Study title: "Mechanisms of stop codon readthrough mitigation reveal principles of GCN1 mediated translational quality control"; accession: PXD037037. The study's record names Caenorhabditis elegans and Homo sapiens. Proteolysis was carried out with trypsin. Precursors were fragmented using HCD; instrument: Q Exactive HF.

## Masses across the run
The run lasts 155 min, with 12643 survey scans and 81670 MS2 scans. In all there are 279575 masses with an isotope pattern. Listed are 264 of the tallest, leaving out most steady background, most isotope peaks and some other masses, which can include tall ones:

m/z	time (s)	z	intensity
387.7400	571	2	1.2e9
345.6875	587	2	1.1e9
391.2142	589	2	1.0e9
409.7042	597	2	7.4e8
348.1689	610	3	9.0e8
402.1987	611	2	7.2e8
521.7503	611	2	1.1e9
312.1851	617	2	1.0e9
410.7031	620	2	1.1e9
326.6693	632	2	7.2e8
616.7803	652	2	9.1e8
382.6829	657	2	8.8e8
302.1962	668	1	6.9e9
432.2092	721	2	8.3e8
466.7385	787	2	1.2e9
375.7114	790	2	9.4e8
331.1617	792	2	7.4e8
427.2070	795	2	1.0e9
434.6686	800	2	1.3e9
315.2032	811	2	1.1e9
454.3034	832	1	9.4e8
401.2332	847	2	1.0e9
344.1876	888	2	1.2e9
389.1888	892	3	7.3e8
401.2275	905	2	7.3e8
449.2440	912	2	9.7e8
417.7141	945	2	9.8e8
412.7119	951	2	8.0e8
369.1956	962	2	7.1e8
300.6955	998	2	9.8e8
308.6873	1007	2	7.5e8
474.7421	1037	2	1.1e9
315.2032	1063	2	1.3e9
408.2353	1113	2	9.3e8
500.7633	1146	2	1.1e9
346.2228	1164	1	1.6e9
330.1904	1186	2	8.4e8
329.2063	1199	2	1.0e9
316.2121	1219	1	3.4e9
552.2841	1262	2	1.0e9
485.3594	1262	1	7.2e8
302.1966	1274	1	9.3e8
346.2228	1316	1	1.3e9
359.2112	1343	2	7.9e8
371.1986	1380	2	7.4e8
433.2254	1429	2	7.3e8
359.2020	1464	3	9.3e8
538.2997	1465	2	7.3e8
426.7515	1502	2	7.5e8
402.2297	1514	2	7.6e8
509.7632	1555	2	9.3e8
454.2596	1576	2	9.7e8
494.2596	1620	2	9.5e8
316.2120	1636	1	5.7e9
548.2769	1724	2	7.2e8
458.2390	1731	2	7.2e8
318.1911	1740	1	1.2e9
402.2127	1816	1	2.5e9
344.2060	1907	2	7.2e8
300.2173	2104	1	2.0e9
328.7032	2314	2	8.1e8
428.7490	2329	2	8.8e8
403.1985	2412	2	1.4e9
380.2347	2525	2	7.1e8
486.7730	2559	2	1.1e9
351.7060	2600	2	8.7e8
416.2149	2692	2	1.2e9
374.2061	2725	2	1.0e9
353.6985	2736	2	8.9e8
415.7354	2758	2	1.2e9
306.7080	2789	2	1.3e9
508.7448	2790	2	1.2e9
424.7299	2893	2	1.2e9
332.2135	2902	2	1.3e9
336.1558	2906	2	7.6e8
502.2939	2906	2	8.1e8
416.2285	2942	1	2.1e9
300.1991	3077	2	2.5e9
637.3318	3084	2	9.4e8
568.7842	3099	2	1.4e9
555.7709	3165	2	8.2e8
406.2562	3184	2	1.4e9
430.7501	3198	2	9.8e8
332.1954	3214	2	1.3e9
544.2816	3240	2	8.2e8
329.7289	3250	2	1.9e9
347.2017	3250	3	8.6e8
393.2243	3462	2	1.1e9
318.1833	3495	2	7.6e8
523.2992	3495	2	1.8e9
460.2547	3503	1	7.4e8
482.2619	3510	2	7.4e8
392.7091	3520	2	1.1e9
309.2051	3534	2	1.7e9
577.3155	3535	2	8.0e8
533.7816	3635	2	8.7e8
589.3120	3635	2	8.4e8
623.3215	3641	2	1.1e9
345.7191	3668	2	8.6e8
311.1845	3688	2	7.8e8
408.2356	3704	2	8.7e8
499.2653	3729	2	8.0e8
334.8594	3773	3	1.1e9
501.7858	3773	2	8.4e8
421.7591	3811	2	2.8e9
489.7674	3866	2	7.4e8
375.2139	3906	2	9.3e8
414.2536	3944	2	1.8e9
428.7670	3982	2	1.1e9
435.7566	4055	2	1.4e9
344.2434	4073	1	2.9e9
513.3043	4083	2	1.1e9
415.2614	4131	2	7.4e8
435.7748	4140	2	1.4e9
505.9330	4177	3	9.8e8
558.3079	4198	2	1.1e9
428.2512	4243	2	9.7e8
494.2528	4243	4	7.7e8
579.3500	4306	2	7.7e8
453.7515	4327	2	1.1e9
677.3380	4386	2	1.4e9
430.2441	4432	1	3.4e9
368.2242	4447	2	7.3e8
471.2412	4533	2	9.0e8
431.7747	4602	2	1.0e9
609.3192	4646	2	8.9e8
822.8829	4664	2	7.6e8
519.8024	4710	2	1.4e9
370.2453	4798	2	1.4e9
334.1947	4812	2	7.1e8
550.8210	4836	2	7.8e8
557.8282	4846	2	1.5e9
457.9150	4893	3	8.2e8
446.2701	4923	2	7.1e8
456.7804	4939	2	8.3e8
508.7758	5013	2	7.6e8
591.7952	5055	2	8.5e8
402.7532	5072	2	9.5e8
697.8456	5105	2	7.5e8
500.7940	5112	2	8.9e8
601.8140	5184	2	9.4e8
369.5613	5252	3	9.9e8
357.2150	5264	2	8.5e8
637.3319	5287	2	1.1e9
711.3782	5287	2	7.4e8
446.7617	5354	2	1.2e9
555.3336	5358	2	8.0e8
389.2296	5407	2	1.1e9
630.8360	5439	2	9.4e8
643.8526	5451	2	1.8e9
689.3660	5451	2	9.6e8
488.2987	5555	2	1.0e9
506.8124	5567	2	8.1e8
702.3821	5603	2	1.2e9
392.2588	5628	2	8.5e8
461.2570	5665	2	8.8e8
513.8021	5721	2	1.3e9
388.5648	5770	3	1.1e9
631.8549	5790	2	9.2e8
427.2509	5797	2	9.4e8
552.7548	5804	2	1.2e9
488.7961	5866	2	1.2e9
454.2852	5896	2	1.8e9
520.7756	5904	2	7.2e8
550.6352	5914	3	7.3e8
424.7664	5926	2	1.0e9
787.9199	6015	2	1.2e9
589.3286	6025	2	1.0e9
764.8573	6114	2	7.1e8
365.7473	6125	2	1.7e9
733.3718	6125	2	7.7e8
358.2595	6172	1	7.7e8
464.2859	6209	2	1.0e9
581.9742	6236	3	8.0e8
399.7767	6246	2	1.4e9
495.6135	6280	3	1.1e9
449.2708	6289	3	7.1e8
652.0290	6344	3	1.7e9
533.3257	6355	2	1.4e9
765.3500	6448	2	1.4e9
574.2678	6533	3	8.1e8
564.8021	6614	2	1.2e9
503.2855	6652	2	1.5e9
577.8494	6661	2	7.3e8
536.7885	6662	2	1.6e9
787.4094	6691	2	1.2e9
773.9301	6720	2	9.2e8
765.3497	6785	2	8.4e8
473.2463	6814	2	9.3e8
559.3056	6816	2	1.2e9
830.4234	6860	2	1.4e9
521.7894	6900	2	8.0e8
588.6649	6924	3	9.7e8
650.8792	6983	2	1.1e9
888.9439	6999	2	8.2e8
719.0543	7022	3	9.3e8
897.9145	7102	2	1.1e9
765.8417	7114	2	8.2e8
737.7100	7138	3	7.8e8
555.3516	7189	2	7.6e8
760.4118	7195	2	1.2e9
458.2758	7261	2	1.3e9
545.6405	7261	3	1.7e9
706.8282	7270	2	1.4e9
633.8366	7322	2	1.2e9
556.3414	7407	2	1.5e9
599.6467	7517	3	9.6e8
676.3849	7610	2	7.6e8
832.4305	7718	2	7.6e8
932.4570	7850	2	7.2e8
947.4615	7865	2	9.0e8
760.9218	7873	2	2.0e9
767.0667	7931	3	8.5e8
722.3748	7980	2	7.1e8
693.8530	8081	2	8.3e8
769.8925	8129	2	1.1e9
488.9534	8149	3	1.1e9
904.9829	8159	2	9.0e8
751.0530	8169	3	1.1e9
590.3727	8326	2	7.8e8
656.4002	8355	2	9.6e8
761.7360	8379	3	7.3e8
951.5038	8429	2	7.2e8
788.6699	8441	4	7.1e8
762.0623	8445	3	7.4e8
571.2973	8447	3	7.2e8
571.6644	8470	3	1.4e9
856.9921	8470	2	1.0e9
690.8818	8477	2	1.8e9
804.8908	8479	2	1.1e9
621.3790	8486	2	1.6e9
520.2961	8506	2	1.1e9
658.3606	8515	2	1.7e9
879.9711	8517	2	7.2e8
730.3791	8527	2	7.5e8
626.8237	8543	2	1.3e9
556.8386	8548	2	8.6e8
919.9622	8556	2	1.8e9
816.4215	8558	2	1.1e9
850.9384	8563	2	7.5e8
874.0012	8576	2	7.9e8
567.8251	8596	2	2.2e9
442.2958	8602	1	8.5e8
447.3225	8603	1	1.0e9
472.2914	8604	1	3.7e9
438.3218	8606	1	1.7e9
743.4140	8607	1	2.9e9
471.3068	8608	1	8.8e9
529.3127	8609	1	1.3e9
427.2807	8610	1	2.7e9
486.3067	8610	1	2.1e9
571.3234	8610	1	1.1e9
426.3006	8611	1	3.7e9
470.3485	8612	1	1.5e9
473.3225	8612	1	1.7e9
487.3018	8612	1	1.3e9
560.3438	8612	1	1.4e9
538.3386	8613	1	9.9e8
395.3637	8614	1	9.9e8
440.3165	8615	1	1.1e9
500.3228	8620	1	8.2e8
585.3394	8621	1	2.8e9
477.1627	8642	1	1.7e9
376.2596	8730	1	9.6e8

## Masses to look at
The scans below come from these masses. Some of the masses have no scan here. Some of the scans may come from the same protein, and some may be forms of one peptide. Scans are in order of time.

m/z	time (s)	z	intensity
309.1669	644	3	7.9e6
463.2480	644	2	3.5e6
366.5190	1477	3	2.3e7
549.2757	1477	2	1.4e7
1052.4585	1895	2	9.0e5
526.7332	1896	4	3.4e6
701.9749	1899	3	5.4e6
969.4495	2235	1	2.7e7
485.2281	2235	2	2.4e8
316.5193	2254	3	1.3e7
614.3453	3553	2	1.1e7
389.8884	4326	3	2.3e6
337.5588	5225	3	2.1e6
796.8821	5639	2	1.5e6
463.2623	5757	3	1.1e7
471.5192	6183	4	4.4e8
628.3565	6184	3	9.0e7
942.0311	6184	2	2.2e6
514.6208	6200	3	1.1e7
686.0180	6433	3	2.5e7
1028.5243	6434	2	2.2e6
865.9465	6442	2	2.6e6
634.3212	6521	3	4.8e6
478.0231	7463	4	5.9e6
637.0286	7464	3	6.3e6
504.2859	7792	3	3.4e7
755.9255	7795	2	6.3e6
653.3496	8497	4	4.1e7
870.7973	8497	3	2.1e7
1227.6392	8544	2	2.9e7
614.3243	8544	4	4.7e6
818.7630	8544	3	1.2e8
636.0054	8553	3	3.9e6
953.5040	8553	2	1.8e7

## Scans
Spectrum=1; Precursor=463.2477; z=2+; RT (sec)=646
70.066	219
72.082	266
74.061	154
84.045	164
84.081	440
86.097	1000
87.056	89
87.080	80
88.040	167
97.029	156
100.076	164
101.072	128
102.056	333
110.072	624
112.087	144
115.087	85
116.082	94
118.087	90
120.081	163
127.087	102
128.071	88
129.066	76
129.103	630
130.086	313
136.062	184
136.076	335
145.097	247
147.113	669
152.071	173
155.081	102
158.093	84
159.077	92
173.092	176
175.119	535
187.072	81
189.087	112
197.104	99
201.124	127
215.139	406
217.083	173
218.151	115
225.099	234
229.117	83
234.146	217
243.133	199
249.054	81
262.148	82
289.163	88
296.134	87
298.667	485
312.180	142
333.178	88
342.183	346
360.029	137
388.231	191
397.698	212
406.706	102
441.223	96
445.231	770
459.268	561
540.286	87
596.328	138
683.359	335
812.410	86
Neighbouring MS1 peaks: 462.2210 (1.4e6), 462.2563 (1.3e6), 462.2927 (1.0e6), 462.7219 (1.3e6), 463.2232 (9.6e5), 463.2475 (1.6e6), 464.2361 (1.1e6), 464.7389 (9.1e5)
Putative peptide: LESHAVNR (99%)
Protein: Transmembrane protein (CELE_F55A12.2, H2KYZ8)
Explained peaks:
86.10	imm. L/I
110.07	imm. H
459.27	y4+
175.12	y1+
298.67	y5++
215.14	a2+
342.18	y6++
683.36	y6+
102.06	imm. E
72.08	imm. V
225.10	internal SH
397.70	y7-H2O++
243.13	b2+
388.23	y3+
217.08	internal ES
84.05	imm. E-H2O
112.09	imm. R-NH3
596.33	y5+
189.09	internal ES-CO
406.71	y7++
197.10	internal SH-CO
87.06	imm. N
333.18	y6-H2O++
289.16	y2+
296.13	internal SHA
158.09	y1-NH3+

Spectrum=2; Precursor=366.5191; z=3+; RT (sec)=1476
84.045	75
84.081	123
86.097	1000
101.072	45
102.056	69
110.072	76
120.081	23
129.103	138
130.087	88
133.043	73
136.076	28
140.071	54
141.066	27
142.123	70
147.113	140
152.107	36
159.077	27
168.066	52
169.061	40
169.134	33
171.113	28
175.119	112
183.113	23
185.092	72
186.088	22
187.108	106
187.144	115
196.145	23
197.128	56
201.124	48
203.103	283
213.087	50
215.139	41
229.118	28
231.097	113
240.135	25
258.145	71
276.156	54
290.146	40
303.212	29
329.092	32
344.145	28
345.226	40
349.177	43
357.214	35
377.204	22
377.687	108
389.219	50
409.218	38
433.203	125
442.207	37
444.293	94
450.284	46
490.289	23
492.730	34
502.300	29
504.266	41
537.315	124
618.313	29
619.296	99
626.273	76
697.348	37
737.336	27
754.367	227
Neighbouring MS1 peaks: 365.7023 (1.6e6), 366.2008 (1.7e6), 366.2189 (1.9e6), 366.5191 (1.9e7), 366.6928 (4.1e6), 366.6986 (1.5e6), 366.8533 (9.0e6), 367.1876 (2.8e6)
Putative peptide: LTEGC(cam)SFRK (99%)
Protein: Small ribosomal subunit protein eS27 (rps-27, Q9TXP0)
Explained peaks:
86.10	imm. L/I
203.10	internal TE-CO
754.37	y6+
147.11	y1+
129.10	y1-H2O+
433.20	y7-H2O++
537.32	y4+
84.08	imm. K-NH3
187.14	a2+
231.10	internal TE
377.69	y6++
130.09	y1-NH3+
84.05	imm. E-H2O
133.04	imm. C(cam)
102.06	imm. E
197.13	b2-H2O+
213.09	internal TE-H2O
450.28	y3+
349.18	y5++
215.14	b2+
442.21	y7++
697.35	y5+
492.73	y8++
303.21	y2+
737.34	y6-NH3+
120.08	imm. F

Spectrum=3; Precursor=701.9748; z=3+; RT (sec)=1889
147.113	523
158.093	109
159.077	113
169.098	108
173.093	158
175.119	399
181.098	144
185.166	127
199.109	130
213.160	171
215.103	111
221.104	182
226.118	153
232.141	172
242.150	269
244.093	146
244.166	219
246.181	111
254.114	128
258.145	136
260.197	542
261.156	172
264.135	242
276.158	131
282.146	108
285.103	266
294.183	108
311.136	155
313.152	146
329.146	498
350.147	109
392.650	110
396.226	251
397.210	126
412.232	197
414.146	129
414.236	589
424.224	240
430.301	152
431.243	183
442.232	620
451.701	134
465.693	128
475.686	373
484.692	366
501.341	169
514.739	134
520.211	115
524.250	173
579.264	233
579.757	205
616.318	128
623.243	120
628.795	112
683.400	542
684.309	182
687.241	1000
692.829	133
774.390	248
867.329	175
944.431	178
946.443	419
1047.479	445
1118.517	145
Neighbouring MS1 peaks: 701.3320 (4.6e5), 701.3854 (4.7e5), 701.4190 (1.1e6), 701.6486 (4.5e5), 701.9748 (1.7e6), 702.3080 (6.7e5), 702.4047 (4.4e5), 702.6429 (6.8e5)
Putative peptide: M(ox)HESGEPTTATGDASANHFK (99%)
Protein: Mitochondrial ornithine transporter 1 (CELE_T10F2.2, Q10050)
Explained peaks:
687.24	b6+
147.11	y1+
1047.48	y10+
946.44	y9+
484.69	b9-H2O++
285.10	b2+
774.39	y7+
431.24	y3+
221.10	b2-CH4SO+
867.33	b8-H2O+
524.25	y10++
244.09	internal GDA
1118.52	y11+
414.15	b3+
616.32	y5+
623.24	b6-CH4SO+
520.21	b10-H2O++
392.65	b7++
350.15	b3-CH4SO+
294.18	y2+

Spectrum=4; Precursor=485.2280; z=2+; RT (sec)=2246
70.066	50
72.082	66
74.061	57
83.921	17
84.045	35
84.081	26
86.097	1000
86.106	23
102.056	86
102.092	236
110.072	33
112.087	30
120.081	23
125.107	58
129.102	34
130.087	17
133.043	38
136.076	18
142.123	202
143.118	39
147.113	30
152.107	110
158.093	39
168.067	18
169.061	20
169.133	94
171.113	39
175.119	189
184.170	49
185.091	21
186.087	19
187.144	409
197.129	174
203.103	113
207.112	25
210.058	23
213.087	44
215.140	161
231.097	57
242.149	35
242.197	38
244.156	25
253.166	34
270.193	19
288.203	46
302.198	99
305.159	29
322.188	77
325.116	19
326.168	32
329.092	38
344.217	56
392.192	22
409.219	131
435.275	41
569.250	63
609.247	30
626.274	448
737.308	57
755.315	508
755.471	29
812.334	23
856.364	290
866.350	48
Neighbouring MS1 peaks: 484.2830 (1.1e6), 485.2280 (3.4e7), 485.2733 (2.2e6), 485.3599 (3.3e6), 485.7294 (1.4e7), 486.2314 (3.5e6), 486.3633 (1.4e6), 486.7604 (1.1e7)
Compared with scan 2, this peptide measures about 128.09 Da lighter. The peaks in common include scan 2's b2+. Moved by the same mass: scan 2's y2+ to 175.12 (y1+ here), y3+ to 322.19 (y2+ here), y4+ to 409.22 (y3+ here), y5+ to 569.25 (y4+ here), y6+ to 626.27 (y5+ here).
Putative peptide: LTEGC(cam)SFR (99%)
Protein: Small ribosomal subunit protein eS27 (rps-27, Q9TXP0) (or a close relative)
Explained peaks:
86.10	imm. L/I
755.32	y6+
626.27	y5+
187.14	a2+
856.36	y7+
175.12	y1+
197.13	b2-H2O+
215.14	b2+
409.22	y3+
203.10	internal TE-CO
102.06	imm. E
322.19	y2+
569.25	y4+
737.31	y6-H2O+
74.06	imm. T
231.10	internal TE
213.09	internal TE-H2O
158.09	y1-NH3+
133.04	imm. C(cam)
84.05	imm. E-H2O
326.17	b3-H2O+
609.25	y5-NH3+
112.09	imm. R-NH3
305.16	y2-NH3+
120.08	imm. F
392.19	y3-NH3+

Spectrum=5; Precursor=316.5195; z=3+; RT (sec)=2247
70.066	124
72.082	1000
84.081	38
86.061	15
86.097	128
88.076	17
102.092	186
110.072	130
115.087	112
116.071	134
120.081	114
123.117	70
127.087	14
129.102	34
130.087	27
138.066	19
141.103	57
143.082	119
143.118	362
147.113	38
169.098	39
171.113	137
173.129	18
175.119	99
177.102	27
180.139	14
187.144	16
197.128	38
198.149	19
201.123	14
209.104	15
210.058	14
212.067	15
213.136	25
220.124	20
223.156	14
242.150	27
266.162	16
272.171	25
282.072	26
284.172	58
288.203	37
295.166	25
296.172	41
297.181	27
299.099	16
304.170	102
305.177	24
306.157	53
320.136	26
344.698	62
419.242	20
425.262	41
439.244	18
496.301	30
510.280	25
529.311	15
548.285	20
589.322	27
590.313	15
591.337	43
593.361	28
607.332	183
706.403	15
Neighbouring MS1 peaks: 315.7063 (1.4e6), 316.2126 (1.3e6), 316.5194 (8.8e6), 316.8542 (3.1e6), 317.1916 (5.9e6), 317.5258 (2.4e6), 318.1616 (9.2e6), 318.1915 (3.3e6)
Putative peptide: no peptide assigned

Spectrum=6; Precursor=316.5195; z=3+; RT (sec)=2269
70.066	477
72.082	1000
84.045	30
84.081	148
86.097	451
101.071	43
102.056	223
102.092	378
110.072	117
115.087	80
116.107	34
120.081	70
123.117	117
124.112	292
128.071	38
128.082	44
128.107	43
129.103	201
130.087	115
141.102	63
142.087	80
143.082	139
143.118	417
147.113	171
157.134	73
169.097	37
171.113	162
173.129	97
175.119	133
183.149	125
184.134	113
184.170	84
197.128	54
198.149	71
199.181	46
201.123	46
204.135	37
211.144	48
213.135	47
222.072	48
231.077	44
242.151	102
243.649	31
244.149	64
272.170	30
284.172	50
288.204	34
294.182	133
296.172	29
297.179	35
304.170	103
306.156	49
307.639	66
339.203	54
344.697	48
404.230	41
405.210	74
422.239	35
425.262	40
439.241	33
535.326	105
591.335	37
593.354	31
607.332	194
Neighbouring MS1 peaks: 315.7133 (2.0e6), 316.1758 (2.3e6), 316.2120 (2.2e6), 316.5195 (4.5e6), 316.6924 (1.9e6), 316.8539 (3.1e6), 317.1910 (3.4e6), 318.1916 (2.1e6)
Putative peptide: none found

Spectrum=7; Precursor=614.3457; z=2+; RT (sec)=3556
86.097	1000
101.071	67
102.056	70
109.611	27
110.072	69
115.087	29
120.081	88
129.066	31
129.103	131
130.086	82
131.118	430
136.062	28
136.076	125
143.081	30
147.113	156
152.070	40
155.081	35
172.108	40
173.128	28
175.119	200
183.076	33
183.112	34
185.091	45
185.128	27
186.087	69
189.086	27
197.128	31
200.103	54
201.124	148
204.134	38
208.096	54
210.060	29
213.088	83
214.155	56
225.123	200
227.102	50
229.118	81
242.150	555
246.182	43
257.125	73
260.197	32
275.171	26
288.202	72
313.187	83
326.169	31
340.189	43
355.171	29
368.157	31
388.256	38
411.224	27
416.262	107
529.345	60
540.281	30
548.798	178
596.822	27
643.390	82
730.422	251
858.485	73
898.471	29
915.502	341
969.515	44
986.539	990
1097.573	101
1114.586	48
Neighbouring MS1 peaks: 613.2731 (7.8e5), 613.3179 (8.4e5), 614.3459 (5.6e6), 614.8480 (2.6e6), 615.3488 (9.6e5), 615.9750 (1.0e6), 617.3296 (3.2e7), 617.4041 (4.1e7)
Putative peptide: IQAGQSNIQLR (99%)
Protein: Carboxypeptidase (ctsa-2, Q94269)
Explained peaks:
86.10	imm. L/I
986.54	y9+
242.15	b2+
915.50	y8+
730.42	y6+
175.12	y1+
225.12	b2-NH3+
548.80	y10-H2O++
416.26	y3+
1097.57	y10-NH3+
313.19	b3+
643.39	y5+
257.13	internal QAG
858.49	y7+
288.20	y2+
186.09	internal GQ
101.07	imm. Q
529.35	y4+
214.16	a2+
200.10	internal QA
969.52	y9-NH3+
172.11	internal QA-CO
129.07	internal AG
898.47	y8-NH3+

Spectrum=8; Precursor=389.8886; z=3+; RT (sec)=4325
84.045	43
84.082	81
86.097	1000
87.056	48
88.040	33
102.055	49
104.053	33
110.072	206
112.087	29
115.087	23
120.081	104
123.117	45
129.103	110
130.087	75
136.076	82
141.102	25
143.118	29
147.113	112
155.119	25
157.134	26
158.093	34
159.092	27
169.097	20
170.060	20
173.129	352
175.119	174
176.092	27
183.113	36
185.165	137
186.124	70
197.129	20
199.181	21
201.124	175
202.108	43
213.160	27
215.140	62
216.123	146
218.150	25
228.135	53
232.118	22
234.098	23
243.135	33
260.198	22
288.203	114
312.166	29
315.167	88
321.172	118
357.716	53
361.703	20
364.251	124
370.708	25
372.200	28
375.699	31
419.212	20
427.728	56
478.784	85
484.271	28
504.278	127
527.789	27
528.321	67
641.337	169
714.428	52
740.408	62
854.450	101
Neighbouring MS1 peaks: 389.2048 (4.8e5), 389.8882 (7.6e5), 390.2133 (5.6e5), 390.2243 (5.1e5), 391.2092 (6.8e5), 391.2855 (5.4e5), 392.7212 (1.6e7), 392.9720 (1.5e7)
Putative peptide: LSINVHSELR (99%)
Protein: Glutamate carboxypeptidase 2 homolog (gcp-2.1, P91406)
Explained peaks:
86.10	imm. L/I
173.13	a2+
110.07	imm. H
201.12	b2+
175.12	y1+
641.34	y5+
504.28	y4+
321.17	y5++
288.20	y2+
854.45	y7+
315.17	internal SIN
215.14	internal EL-CO
740.41	y6+
427.73	y7++
228.14	internal IN
102.06	imm. E
87.06	imm. N
84.05	imm. E-H2O
183.11	b2-H2O+
158.09	y1-NH3+
243.14	internal EL
312.17	y5-H2O++
112.09	imm. R-NH3
484.27	y8++
527.79	y9++
370.71	y6++
361.70	y6-H2O++
419.21	y7-NH3++

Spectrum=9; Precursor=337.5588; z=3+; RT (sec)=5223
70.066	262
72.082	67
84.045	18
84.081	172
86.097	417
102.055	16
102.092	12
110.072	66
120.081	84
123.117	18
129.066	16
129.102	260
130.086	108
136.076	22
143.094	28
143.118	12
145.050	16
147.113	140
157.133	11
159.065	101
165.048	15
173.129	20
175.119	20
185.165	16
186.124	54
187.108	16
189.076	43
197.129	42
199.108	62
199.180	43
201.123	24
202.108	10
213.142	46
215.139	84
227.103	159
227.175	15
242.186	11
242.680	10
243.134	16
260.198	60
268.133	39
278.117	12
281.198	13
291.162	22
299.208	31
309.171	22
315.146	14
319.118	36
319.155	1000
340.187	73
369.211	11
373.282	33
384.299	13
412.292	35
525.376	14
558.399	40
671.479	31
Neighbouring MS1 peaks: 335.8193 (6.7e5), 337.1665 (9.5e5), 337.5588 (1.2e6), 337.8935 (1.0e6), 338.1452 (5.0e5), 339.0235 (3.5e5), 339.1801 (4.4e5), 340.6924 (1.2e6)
Putative peptide: PEIIGKLLK (99%)
Protein: Small ribosomal subunit protein eS7 (rps-7, Q23312)
Explained peaks:
86.10	imm. L/I
70.07	imm. P
129.10	y1-H2O+
84.08	imm. K-NH3
227.10	b2+
147.11	y1+
130.09	y1-NH3+
340.19	b3+
199.11	a2+
260.20	y2+
558.40	y5+
412.29	internal IIGK
373.28	y3+
299.21	internal IGK
671.48	y6+
84.05	imm. E-H2O
102.06	imm. E
242.19	y2-H2O+
242.68	y4-NH3++

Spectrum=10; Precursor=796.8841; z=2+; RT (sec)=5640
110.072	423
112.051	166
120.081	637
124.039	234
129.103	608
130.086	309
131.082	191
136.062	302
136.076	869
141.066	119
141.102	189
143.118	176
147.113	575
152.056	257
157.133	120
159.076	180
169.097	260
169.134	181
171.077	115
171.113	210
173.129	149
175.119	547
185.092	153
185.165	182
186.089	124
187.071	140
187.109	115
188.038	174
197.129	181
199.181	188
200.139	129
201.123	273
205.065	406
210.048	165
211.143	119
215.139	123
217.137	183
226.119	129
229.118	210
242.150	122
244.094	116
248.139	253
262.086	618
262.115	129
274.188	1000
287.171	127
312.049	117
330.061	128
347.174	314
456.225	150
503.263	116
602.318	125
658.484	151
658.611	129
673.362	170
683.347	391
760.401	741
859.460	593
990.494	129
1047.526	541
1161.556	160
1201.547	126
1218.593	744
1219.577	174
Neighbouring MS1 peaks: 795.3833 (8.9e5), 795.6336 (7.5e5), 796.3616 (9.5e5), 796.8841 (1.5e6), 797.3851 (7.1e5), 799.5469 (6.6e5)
Putative peptide: GM(ox)GIGNGMVSAVNDVR (99%)
Protein: Carboxypeptidase (ctsa-2, Q94269)
Explained peaks:
274.19	y2+
1218.59	y12+
760.40	y7+
262.09	b3+
859.46	y8+
175.12	y1+
1047.53	y10+
205.07	b2+
673.36	y6+
1161.56	y11+
990.49	y9+
1201.55	y12-NH3+
602.32	y5+
141.07	b2-CH4SO+
503.26	y4+

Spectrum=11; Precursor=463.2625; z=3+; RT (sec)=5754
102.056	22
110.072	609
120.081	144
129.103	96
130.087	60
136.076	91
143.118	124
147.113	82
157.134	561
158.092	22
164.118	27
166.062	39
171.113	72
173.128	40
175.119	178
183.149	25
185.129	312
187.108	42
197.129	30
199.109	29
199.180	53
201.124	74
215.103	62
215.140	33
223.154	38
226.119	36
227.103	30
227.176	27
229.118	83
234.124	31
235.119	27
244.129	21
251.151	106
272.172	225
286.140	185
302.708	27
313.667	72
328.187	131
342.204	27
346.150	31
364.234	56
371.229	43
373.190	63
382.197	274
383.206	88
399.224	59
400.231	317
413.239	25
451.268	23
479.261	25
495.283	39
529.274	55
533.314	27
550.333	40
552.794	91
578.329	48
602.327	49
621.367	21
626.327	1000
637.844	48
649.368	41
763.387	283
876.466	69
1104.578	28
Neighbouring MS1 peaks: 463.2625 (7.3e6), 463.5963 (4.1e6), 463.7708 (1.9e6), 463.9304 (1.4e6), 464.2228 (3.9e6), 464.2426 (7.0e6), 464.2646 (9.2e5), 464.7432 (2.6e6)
Putative peptide: LAVDLLHPEPQR (99%)
Protein: Small ribosomal subunit protein eS27 (rps-27, Q9TXP0)
Explained peaks:
626.33	y5+
110.07	imm. H
157.13	a2+
400.23	y3+
185.13	b2+
763.39	y6+
382.20	y6++
286.14	internal AVD
175.12	y1+
328.19	internal VDL
143.12	internal AV-CO
251.15	internal LH
552.79	y9++
383.21	y3-NH3+
229.12	internal DL
201.12	internal DL-CO
171.11	internal AV
313.67	y5++
876.47	y7+
373.19	y6-H2O++
215.10	internal VD
399.22	b4+
364.23	internal LLH
529.27	y4+
199.18	internal LL-CO
602.33	y10++
637.84	y11++
371.23	a4+
187.11	internal VD-CO
495.28	y8++
223.15	internal LH-CO
226.12	internal PQ
227.10	internal PE
199.11	internal PE-CO
1104.58	y9+
342.20	internal DLL
227.18	internal LL
235.12	internal HP
479.26	internal DLLH
102.06	imm. E
158.09	y1-NH3+

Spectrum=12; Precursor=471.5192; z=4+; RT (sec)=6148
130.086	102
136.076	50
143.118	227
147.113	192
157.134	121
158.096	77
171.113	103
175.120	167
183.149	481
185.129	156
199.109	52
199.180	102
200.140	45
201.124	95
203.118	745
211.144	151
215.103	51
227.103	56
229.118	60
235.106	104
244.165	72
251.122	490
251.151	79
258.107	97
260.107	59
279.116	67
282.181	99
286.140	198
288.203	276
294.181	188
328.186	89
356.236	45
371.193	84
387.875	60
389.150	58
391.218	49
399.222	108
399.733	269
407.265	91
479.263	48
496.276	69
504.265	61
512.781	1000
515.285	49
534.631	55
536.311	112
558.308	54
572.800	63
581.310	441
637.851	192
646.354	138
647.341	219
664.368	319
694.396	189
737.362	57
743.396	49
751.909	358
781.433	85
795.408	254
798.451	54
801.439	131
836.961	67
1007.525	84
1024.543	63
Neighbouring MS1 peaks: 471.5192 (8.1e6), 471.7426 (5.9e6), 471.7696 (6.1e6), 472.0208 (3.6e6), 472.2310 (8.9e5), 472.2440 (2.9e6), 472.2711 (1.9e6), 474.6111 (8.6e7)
Putative peptide: PLAVDLLHPEPQREIR (99%)
Protein: Small ribosomal subunit protein eS27 (rps-27, Q9TXP0)
Explained peaks:
512.78	y8++
183.15	a2+
581.31	y9++
751.91	y12++
288.20	y2+
399.73	y6++
143.12	internal AV-CO
647.34	b12-NH3++
286.14	internal AVD
637.85	y10++
694.40	y11++
175.12	y1+
185.13	internal LA
211.14	b2+
801.44	y13++
157.13	internal LA-CO
399.22	internal LAVD
171.11	internal AV
282.18	b3+
201.12	internal DL-CO
328.19	internal VDL
781.43	y6-NH3+
1007.53	y8-NH3+
251.15	internal LH
496.28	b5+
836.96	y14++
572.80	y9-NH3++
1024.54	y8+
504.27	y8-NH3++
229.12	internal DL
387.88	y9+++
737.36	internal PEPQRE
227.10	internal PE
534.63	y13+++
558.31	y14+++
798.45	y6+
199.11	internal PE-CO
215.10	internal VD
391.22	y6-NH3++
743.40	y12-NH3++
479.26	internal DLLH
Another precursor seems to contribute: FMQELFK, 2+, precursor 471.74. Ions: y1+ 147.11, b2+ 279.12, y2+ 294.18, y3+ 407.27, y4+ 536.31, y5+ 664.37, y6+ 795.41

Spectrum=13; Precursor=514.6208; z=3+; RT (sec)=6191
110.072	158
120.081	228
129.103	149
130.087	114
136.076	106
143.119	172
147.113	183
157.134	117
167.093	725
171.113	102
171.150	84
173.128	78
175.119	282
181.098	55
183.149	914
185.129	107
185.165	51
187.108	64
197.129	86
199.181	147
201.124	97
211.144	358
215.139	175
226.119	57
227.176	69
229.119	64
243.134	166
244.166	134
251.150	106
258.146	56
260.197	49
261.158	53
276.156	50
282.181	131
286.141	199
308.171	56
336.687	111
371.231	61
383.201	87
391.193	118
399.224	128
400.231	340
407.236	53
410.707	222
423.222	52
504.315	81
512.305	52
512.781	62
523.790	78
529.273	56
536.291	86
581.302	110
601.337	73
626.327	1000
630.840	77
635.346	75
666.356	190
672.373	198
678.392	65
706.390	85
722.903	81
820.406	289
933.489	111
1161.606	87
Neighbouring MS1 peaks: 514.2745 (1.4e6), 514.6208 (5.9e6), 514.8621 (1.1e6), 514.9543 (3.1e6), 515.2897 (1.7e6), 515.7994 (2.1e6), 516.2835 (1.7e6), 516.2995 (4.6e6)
Relative to scan 11, the neutral mass is about 154.07 Da heavier. The peaks in common include scan 11's y1+, y3+, y4+ and y5+.
Putative peptide: PLAVDLLH(cam)PEPQR (90%)
Protein: Small ribosomal subunit protein eS27 (rps-27, Q9TXP0)
Explained peaks:
626.33	y5+
183.15	a2+
211.14	b2+
400.23	y3+
820.41	y6+
175.12	y1+
410.71	y6++
286.14	internal AVD
666.36	y11++
143.12	internal AV-CO
110.07	imm. H
199.18	internal LL-CO
282.18	b3+
399.22	internal LAVD
157.13	internal LA-CO
933.49	y7+
581.30	y9++
185.13	internal LA
171.11	internal AV
201.12	internal DL-CO
1161.61	y9+
383.20	y3-NH3+
722.90	y12++
523.79	y8++
630.84	y10++
227.18	internal LL
229.12	internal DL
226.12	internal PQ
308.17	internal LH(cam)
529.27	y4+

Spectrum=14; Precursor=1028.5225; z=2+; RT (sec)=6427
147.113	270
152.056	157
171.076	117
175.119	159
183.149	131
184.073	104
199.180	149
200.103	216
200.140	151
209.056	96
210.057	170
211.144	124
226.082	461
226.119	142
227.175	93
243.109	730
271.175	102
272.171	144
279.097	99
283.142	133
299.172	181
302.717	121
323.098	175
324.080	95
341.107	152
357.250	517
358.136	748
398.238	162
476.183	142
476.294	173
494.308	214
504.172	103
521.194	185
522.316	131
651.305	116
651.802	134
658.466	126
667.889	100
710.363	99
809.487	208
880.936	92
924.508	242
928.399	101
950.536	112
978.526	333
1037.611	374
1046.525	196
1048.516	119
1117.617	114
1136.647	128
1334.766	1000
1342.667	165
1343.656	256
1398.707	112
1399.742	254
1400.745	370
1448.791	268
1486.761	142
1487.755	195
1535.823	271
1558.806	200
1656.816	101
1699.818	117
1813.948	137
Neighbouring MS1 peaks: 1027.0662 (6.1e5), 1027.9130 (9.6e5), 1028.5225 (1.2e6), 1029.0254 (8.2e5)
Putative peptide: NQDYSNPTVIDTTLHPLK (99%)
Protein: Carboxypeptidase (ctsa-2, Q94269)
Explained peaks:
1334.77	y12+
358.14	b3+
243.11	b2+
357.25	y3+
226.08	b2-NH3+
1037.61	y9+
1535.82	y14+
147.11	y1+
1448.79	y13+
924.51	y8+
494.31	y4+
809.49	y7+
521.19	b4+
476.29	y4-H2O+
341.11	b3-NH3+
1813.95	y16+
183.15	internal PL-CO
1136.65	y10+
211.14	internal PL
1699.82	b15+
504.17	b4-NH3+
667.89	y12++
279.10	internal DY
Another precursor seems to contribute: GAAVVVASPNAPIPATDLHPR, 2+, precursor 1027.07. Ions: y1+ 175.12, b3+ 200.10, y2+ 272.17, b4+ 299.17, b5+ 398.24, y4+ 522.32

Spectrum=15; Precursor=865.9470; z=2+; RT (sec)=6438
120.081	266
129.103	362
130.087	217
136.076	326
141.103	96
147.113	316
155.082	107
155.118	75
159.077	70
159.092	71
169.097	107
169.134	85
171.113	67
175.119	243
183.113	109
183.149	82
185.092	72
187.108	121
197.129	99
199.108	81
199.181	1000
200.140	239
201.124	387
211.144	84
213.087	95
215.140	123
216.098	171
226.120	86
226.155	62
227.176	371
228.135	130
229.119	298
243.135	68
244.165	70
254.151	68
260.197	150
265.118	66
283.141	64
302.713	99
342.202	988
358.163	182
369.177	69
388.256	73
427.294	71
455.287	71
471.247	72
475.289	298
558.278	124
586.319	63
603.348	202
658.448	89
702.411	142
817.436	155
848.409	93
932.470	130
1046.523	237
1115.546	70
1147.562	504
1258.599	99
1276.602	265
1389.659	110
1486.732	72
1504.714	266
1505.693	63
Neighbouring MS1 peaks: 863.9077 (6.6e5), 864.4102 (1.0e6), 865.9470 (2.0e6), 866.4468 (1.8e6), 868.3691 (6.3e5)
Putative peptide: LIDLETNDDVQSQLK (99%)
Protein: Small ribosomal subunit protein eS7 (rps-7, Q23312)
Explained peaks:
199.18	a2+
342.20	b3+
1147.56	y10+
201.12	internal ID-CO
227.18	b2+
129.10	y1-H2O+
147.11	y1+
475.29	y4+
229.12	internal ID
1504.71	y13+
1276.60	y11+
200.14	internal VQ-CO
130.09	y1-NH3+
603.35	y5+
358.16	internal DLE
216.10	internal TN
817.44	y7+
260.20	y2+
702.41	y6+
228.14	internal VQ
932.47	y8+
215.14	internal LE-CO
1258.60	y11-H2O+
388.26	y3+
471.25	internal IDLE
427.29	a4+
455.29	b4+
243.14	internal LE
586.32	y5-NH3+

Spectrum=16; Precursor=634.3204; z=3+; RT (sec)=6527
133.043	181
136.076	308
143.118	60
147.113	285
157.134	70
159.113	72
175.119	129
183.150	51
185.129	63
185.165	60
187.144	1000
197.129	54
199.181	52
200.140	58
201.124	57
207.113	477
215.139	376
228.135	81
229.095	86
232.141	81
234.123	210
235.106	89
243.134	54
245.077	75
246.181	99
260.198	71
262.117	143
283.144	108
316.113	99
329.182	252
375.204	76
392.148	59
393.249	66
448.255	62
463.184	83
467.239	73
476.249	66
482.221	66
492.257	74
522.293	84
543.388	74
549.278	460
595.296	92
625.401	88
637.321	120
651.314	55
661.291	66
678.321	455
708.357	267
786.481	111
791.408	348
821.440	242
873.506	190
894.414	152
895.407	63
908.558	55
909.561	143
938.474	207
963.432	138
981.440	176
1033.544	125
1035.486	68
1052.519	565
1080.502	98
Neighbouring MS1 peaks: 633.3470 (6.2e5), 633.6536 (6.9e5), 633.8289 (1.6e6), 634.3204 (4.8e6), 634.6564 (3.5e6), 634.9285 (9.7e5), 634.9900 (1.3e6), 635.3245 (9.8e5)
Putative peptide: FYRQPSDSVLADEFVK (99%)
Protein: Mitochondrial chaperone BCS1 (bcs-1, Q20755)
Explained peaks:
136.08	imm. Y
147.11	y1+
708.36	y6+
821.44	y7+
234.12	b3++
981.44	b8+
894.41	b7+
963.43	b8-H2O+
637.32	y5+
283.14	a2+
316.11	internal ADE
246.18	y2+
1080.50	b9+
595.30	b4+
522.29	y4+
463.18	internal ADEF
467.24	b3+
482.22	b8-H2O++
393.25	y3+
392.15	internal DEF
197.13	y3++
Another precursor seems to contribute: TINFIEGPYGR, 2+, precursor 633.83. Ions: y1+ 175.12, b2+ 215.14, y2+ 232.14, b3+ 329.18, b4+ 476.25, y4+ 492.26, y5+ 549.28, y6+ 678.32, y7+ 791.41, y8+ 938.47, y9+ 1052.52

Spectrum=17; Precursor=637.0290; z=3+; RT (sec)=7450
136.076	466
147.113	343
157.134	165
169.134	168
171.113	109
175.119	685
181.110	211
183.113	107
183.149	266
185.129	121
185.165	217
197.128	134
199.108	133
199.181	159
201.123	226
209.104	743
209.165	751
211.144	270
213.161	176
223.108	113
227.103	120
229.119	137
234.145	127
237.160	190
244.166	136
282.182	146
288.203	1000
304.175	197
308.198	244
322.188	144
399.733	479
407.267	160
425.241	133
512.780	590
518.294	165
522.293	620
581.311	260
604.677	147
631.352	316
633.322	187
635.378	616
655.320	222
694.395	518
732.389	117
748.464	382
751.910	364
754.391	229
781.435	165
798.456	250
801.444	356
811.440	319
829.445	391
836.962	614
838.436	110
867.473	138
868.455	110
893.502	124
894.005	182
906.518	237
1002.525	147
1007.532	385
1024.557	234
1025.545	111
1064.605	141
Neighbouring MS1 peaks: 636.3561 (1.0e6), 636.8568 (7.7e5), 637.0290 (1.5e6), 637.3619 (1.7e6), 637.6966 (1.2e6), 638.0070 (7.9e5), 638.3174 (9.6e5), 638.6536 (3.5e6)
Relative to scan 12, this peptide measures about 26.02 Da heavier. The peaks in common include that scan's y6++, y8+, y8++, y9++, y11++, y12++, y13++ and y14++. Shifted by that mass: scan 12's b2+ to 237.16, b3+ to 308.20, b5+ to 522.29.
Putative peptide: (+26)-PLAVDLLHPEPQREIR (90%)
Protein: Small ribosomal subunit protein eS27 (rps-27, Q9TXP0)
Explained peaks:
288.20	y2+
209.17	a2+
175.12	y1+
522.29	b5+
635.38	b6+
836.96	y14++
512.78	y8++
694.40	y11++
399.73	y6++
1007.53	y8-NH3+
748.46	b7+
751.91	y12++
801.44	y13++
811.44	b14++
631.35	precursor-NH3+++
581.31	y9++
798.46	y6+
308.20	b3+
1024.56	y8+
201.12	internal DL-CO
237.16	b2+
894.01	y15++ isotope
157.13	internal LA-CO
781.44	y6-NH3+
407.27	b4+
229.12	internal DL
199.11	internal PE-CO
893.50	y15++
185.13	internal LA
227.10	internal PE
171.11	internal AV

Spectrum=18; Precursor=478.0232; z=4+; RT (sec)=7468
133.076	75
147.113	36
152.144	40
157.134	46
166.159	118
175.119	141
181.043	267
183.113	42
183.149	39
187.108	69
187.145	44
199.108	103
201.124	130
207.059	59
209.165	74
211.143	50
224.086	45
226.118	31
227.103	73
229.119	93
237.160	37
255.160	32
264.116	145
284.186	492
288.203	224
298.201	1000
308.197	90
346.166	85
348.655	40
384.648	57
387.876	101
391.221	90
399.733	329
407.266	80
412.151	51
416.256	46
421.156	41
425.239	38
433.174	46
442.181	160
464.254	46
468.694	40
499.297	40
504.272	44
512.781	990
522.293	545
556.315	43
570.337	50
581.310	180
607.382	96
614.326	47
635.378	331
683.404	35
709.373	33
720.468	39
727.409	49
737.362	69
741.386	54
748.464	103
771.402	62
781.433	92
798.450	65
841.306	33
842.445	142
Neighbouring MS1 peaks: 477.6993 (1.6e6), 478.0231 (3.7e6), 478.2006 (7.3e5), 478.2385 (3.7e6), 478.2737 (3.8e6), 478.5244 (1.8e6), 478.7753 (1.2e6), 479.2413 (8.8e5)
The same neutral mass as scan 17, in a different charge state and at about the same time. The peaks in common include that scan's b5+, b6+, b7+, y1+, y2+, y6++, y8++ and y9++.
Putative peptide: (+26)-PLAVDLLHPEPQREIR (90%)
Protein: Small ribosomal subunit protein eS27 (rps-27, Q9TXP0)
Explained peaks:
512.78	y8++
522.29	b5+
635.38	b6+
399.73	y6++
288.20	y2+
581.31	y9++
175.12	y1+
201.12	internal DL-CO
199.11	internal PE-CO
748.46	b7+
387.88	y9+++
607.38	a6+
229.12	internal DL
781.43	y6-NH3+
308.20	b3+
391.22	y6-NH3++
407.27	b4+
209.17	a2+
227.10	internal PE
737.36	internal PEPQRE
464.25	y7++
556.32	b10++
720.47	a7+
237.16	b2+
226.12	internal PQ

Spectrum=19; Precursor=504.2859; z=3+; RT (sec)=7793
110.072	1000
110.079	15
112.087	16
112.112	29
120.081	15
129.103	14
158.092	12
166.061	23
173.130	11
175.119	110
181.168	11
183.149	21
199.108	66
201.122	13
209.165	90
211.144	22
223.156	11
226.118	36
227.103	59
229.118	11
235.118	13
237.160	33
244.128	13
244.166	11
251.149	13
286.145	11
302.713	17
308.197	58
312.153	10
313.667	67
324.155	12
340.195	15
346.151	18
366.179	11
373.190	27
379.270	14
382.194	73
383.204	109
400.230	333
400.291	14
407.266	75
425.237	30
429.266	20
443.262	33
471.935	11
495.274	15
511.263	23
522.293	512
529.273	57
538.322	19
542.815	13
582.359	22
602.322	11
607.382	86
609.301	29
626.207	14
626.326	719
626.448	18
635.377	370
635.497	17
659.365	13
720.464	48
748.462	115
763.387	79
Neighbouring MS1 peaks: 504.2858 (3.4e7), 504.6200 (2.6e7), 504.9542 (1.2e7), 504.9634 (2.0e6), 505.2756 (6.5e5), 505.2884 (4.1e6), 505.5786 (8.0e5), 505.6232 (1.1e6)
Relative to scan 13, this peptide measures about 31.00 Da lighter. Recurring here: that scan's y1+, y3+, y4+ and y5+.
Putative peptide: (+26)-PLAVDLLHPEPQR (90%)
Protein: Small ribosomal subunit protein eS27 (rps-27, Q9TXP0)
Explained peaks:
110.07	imm. H
626.33	y5+
522.29	b5+
635.38	b6+
400.23	y3+
748.46	b7+
175.12	y1+
383.20	y3-NH3+
209.17	a2+
607.38	a6+
763.39	y6+
407.27	b4+
382.19	y6++
313.67	y5++
199.11	internal PE-CO
227.10	internal PE
308.20	b3+
529.27	y4+
720.46	a7+
226.12	internal PQ
237.16	b2+
443.26	b8++
609.30	y5-NH3+
373.19	y6-H2O++
511.26	y4-H2O+
112.09	imm. R-NH3
379.27	a4+
201.12	internal DL-CO
235.12	internal HP
251.15	internal LH
158.09	y1-NH3+
324.16	internal PEP
223.16	internal LH-CO
602.32	y10++
229.12	internal DL

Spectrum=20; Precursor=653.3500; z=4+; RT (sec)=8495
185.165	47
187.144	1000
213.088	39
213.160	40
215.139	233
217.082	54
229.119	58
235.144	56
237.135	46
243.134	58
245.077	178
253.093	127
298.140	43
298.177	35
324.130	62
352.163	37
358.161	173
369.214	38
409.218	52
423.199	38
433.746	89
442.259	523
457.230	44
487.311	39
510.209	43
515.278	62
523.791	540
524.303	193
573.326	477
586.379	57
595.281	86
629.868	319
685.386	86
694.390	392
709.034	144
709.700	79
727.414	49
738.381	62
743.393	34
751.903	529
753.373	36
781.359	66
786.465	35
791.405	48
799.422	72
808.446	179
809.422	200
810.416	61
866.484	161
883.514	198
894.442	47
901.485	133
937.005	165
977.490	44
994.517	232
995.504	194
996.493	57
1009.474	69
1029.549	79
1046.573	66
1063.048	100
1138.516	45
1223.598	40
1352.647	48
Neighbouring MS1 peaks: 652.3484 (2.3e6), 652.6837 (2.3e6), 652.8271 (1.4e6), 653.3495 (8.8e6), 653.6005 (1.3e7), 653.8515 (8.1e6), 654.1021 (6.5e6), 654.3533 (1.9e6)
Putative peptide: TLTAVHDAWLDELVYPAEVVGRR (99%)
Protein: Small ribosomal subunit protein eS7 (rps-7, Q23312)
Explained peaks:
187.14	a2+
523.79	y9++
751.90	y13++
442.26	y8++
573.33	y10++
694.39	y12++
629.87	y11++
215.14	b2+
994.52	y17++
809.42	b8+
883.51	y8+
995.50	b9+
808.45	y14++
245.08	internal DE
358.16	internal LDE
937.01	y16++
866.48	y8-NH3+
709.03	y18+++
901.49	y15++
253.09	internal HD
1063.05	y18++
433.75	y8-NH3++
685.39	y12-H2O++
1029.55	y9-NH3+
799.42	y21+++
1046.57	y9+
738.38	b7+
515.28	y9-NH3++
324.13	internal HDA
229.12	internal LD
243.13	internal EL
586.38	y5+
217.08	internal DE-CO
409.22	internal TAVH
791.41	b8-H2O+
1352.65	b12+
185.17	internal LV-CO
237.14	internal VH
977.49	b9-H2O+
457.23	internal DELV
298.14	internal PAE
510.21	internal HDAW
1223.60	b11+
213.16	internal LV
487.31	y4+
369.21	b4-H2O+
423.20	internal AVHD
352.16	internal VHD
786.47	y7+
298.18	b3-H2O+
743.39	y13-NH3++

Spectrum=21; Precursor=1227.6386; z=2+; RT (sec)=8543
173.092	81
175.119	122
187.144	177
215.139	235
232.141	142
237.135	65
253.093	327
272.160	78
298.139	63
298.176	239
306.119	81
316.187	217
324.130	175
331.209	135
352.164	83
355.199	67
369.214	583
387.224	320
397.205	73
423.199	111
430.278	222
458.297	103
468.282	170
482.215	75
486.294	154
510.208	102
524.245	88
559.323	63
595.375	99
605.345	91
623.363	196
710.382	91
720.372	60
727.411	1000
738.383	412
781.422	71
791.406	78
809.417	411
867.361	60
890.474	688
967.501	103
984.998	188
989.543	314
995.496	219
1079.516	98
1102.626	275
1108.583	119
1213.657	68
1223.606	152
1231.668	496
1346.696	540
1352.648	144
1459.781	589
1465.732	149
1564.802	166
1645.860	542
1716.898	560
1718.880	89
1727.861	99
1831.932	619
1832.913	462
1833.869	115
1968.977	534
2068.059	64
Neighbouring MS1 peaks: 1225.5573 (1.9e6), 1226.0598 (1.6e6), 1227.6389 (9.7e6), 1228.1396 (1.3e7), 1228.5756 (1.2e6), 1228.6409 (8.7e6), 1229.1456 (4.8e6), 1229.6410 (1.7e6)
Relative to scan 20, this peptide measures about 156.11 Da lighter. The peaks in common include that scan's b2+, b7+, b8+, b9+, b11+ and b12+. Shifted by that mass, divided by the ion's charge: scan 20's y4+ to 331.21 (y3+ here), y5+ to 430.28 (y4+ here), y8+ to 727.41 (y7+ here), y9+ to 890.47 (y8+ here), y18++ to 985.00 (y17++ here).
Putative peptide: TLTAVHDAWLDELVYPAEVVGR (99%)
Protein: Small ribosomal subunit protein eS7 (rps-7, Q23312)
Explained peaks:
727.41	y7+
890.47	y8+
1831.93	y16+
1459.78	y13+
369.21	b4-H2O+
1716.90	y15+
1645.86	y14+
1346.70	y12+
1968.98	y17+
1231.67	y11+
738.38	b7+
809.42	b8+
253.09	internal HD
387.22	b4+
989.54	y9+
1102.63	y10+
298.18	b3-H2O+
215.14	b2+
430.28	y4+
995.50	b9+
316.19	b3+
985.00	y17++
187.14	a2+
324.13	internal HDA
468.28	b5-H2O+
1564.80	b14+
486.29	b5+
1223.61	b11+
1465.73	b13+
1352.65	b12+
232.14	y2+
331.21	y3+
175.12	y1+
1108.58	b10+
423.20	internal AVHD
458.30	a5+
967.50	a9+
510.21	internal HDAW
1727.86	b15+
710.38	y7-NH3+
605.35	b6-H2O+
352.16	internal VHD
173.09	internal TA
791.41	b8-H2O+
272.16	internal TAV
781.42	a8+
1213.66	y11-H2O+
237.14	internal VH
2068.06	y18+
298.14	internal PAE
559.32	y5+
720.37	b7-H2O+

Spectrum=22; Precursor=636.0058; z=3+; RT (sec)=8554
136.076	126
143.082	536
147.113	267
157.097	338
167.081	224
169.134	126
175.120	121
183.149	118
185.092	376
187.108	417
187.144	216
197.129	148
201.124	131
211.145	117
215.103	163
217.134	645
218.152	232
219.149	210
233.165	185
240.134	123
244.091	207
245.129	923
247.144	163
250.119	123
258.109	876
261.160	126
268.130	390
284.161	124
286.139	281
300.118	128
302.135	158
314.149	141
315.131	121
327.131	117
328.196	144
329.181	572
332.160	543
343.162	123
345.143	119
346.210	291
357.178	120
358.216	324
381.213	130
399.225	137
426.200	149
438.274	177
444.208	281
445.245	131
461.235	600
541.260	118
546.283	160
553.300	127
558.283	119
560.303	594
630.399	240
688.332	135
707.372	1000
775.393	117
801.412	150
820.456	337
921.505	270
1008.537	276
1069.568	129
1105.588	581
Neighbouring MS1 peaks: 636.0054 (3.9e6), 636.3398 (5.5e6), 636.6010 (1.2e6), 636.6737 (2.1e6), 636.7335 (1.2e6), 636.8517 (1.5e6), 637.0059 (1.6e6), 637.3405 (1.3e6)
Putative peptide: AADVSPFLPSTLFVDQAK (99%)
Protein: Carboxypeptidase (ctsa-2, Q94269)
Explained peaks:
707.37	y6+
245.13	internal PF
258.11	b3+
217.13	internal PF-CO
461.24	y4+
560.30	y5+
1105.59	y10+
329.18	y3-NH3+
332.16	internal SPF
143.08	b2+
187.11	internal VS
185.09	internal SP
157.10	internal SP-CO
820.46	y7+
358.22	internal PFL
346.21	y3+
444.21	b5+
286.14	internal ADV
1008.54	y9+
921.51	y8+
147.11	y1+
218.15	y2+
167.08	internal SP-H2O
219.15	internal FV-CO
244.09	internal DQ
233.17	internal FL-CO
247.14	internal FV
215.10	internal DV
302.14	internal DVS
801.41	b8+
426.20	b5-H2O+
328.20	y3-H2O+
314.15	internal SPF-H2O
399.23	internal LPST
688.33	b7+
445.25	internal SPFL
201.12	y2-NH3+
553.30	y10++
261.16	internal FL
284.16	internal VSP
343.16	internal VDQ
315.13	internal DQA
357.18	b4+
183.15	internal LP-CO
541.26	b6+
211.15	internal LP

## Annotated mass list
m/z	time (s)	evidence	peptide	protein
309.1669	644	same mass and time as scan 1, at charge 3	LESHAVNR	Transmembrane protein (H2KYZ8)
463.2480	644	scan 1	LESHAVNR	Transmembrane protein (H2KYZ8)
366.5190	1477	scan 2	LTEGC(cam)SFRK	rps-27
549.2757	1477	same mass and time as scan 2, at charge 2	LTEGC(cam)SFRK	rps-27
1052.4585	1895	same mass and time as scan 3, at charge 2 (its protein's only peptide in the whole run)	M(ox)HESGEPTTATGDASANHFK	Mitochondrial ornithine transporter 1 (Q10050) (rests on one peptide)
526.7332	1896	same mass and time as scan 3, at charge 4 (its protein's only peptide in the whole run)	M(ox)HESGEPTTATGDASANHFK	Mitochondrial ornithine transporter 1 (Q10050) (rests on one peptide)
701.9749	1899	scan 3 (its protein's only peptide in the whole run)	M(ox)HESGEPTTATGDASANHFK	Mitochondrial ornithine transporter 1 (Q10050) (rests on one peptide)
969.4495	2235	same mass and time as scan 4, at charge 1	LTEGC(cam)SFR	rps-27 (or a close relative)
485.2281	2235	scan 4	LTEGC(cam)SFR	rps-27 (or a close relative)
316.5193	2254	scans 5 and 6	unlabelled	-
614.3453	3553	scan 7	IQAGQSNIQLR	ctsa-2
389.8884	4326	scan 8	LSINVHSELR	gcp-2.1
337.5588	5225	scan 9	PEIIGKLLK	rps-7
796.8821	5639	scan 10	GM(ox)GIGNGMVSAVNDVR	ctsa-2
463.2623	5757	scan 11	LAVDLLHPEPQR	rps-27
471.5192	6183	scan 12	PLAVDLLHPEPQREIR	rps-27
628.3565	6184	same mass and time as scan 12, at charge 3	PLAVDLLHPEPQREIR	rps-27
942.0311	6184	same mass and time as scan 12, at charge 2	PLAVDLLHPEPQREIR	rps-27
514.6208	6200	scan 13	PLAVDLLH(cam)PEPQR	rps-27
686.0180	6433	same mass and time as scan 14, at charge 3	NQDYSNPTVIDTTLHPLK	ctsa-2
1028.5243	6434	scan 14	NQDYSNPTVIDTTLHPLK	ctsa-2
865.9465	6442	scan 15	LIDLETNDDVQSQLK	rps-7
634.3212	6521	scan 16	FYRQPSDSVLADEFVK	bcs-1
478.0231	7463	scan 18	(+26)-PLAVDLLHPEPQREIR	rps-27
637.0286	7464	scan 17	(+26)-PLAVDLLHPEPQREIR	rps-27
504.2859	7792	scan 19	(+26)-PLAVDLLHPEPQR	rps-27
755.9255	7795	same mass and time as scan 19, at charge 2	(+26)-PLAVDLLHPEPQR	rps-27
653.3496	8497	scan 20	TLTAVHDAWLDELVYPAEVVGRR	rps-7
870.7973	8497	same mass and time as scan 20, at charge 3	TLTAVHDAWLDELVYPAEVVGRR	rps-7
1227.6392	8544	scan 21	TLTAVHDAWLDELVYPAEVVGR	rps-7
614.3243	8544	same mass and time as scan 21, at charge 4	TLTAVHDAWLDELVYPAEVVGR	rps-7
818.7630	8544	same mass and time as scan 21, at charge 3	TLTAVHDAWLDELVYPAEVVGR	rps-7
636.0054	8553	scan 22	AADVSPFLPSTLFVDQAK	ctsa-2
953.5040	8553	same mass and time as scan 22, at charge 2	AADVSPFLPSTLFVDQAK	ctsa-2

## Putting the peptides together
- Scans 2, 4, 11, 12, 13, 17, 18 and 19: 5 peptides of Small ribosomal subunit protein eS27 (rps-27, Q9TXP0). These scans cover residues 2-17 and 73-81 of its 83 residues. 1 of the peptides could also come from a close relative.
- Scans 7, 10, 14 and 22: 4 peptides of Carboxypeptidase (ctsa-2, Q94269). These scans cover residues 1047-1064, 1440-1457 and 1831-1857 of its 2314 residues.
- Scans 9, 15, 20 and 21: 4 peptides of Small ribosomal subunit protein eS7 (rps-7, Q23312). These scans cover residues 2-10, 27-41 and 121-143 of its 194 residues.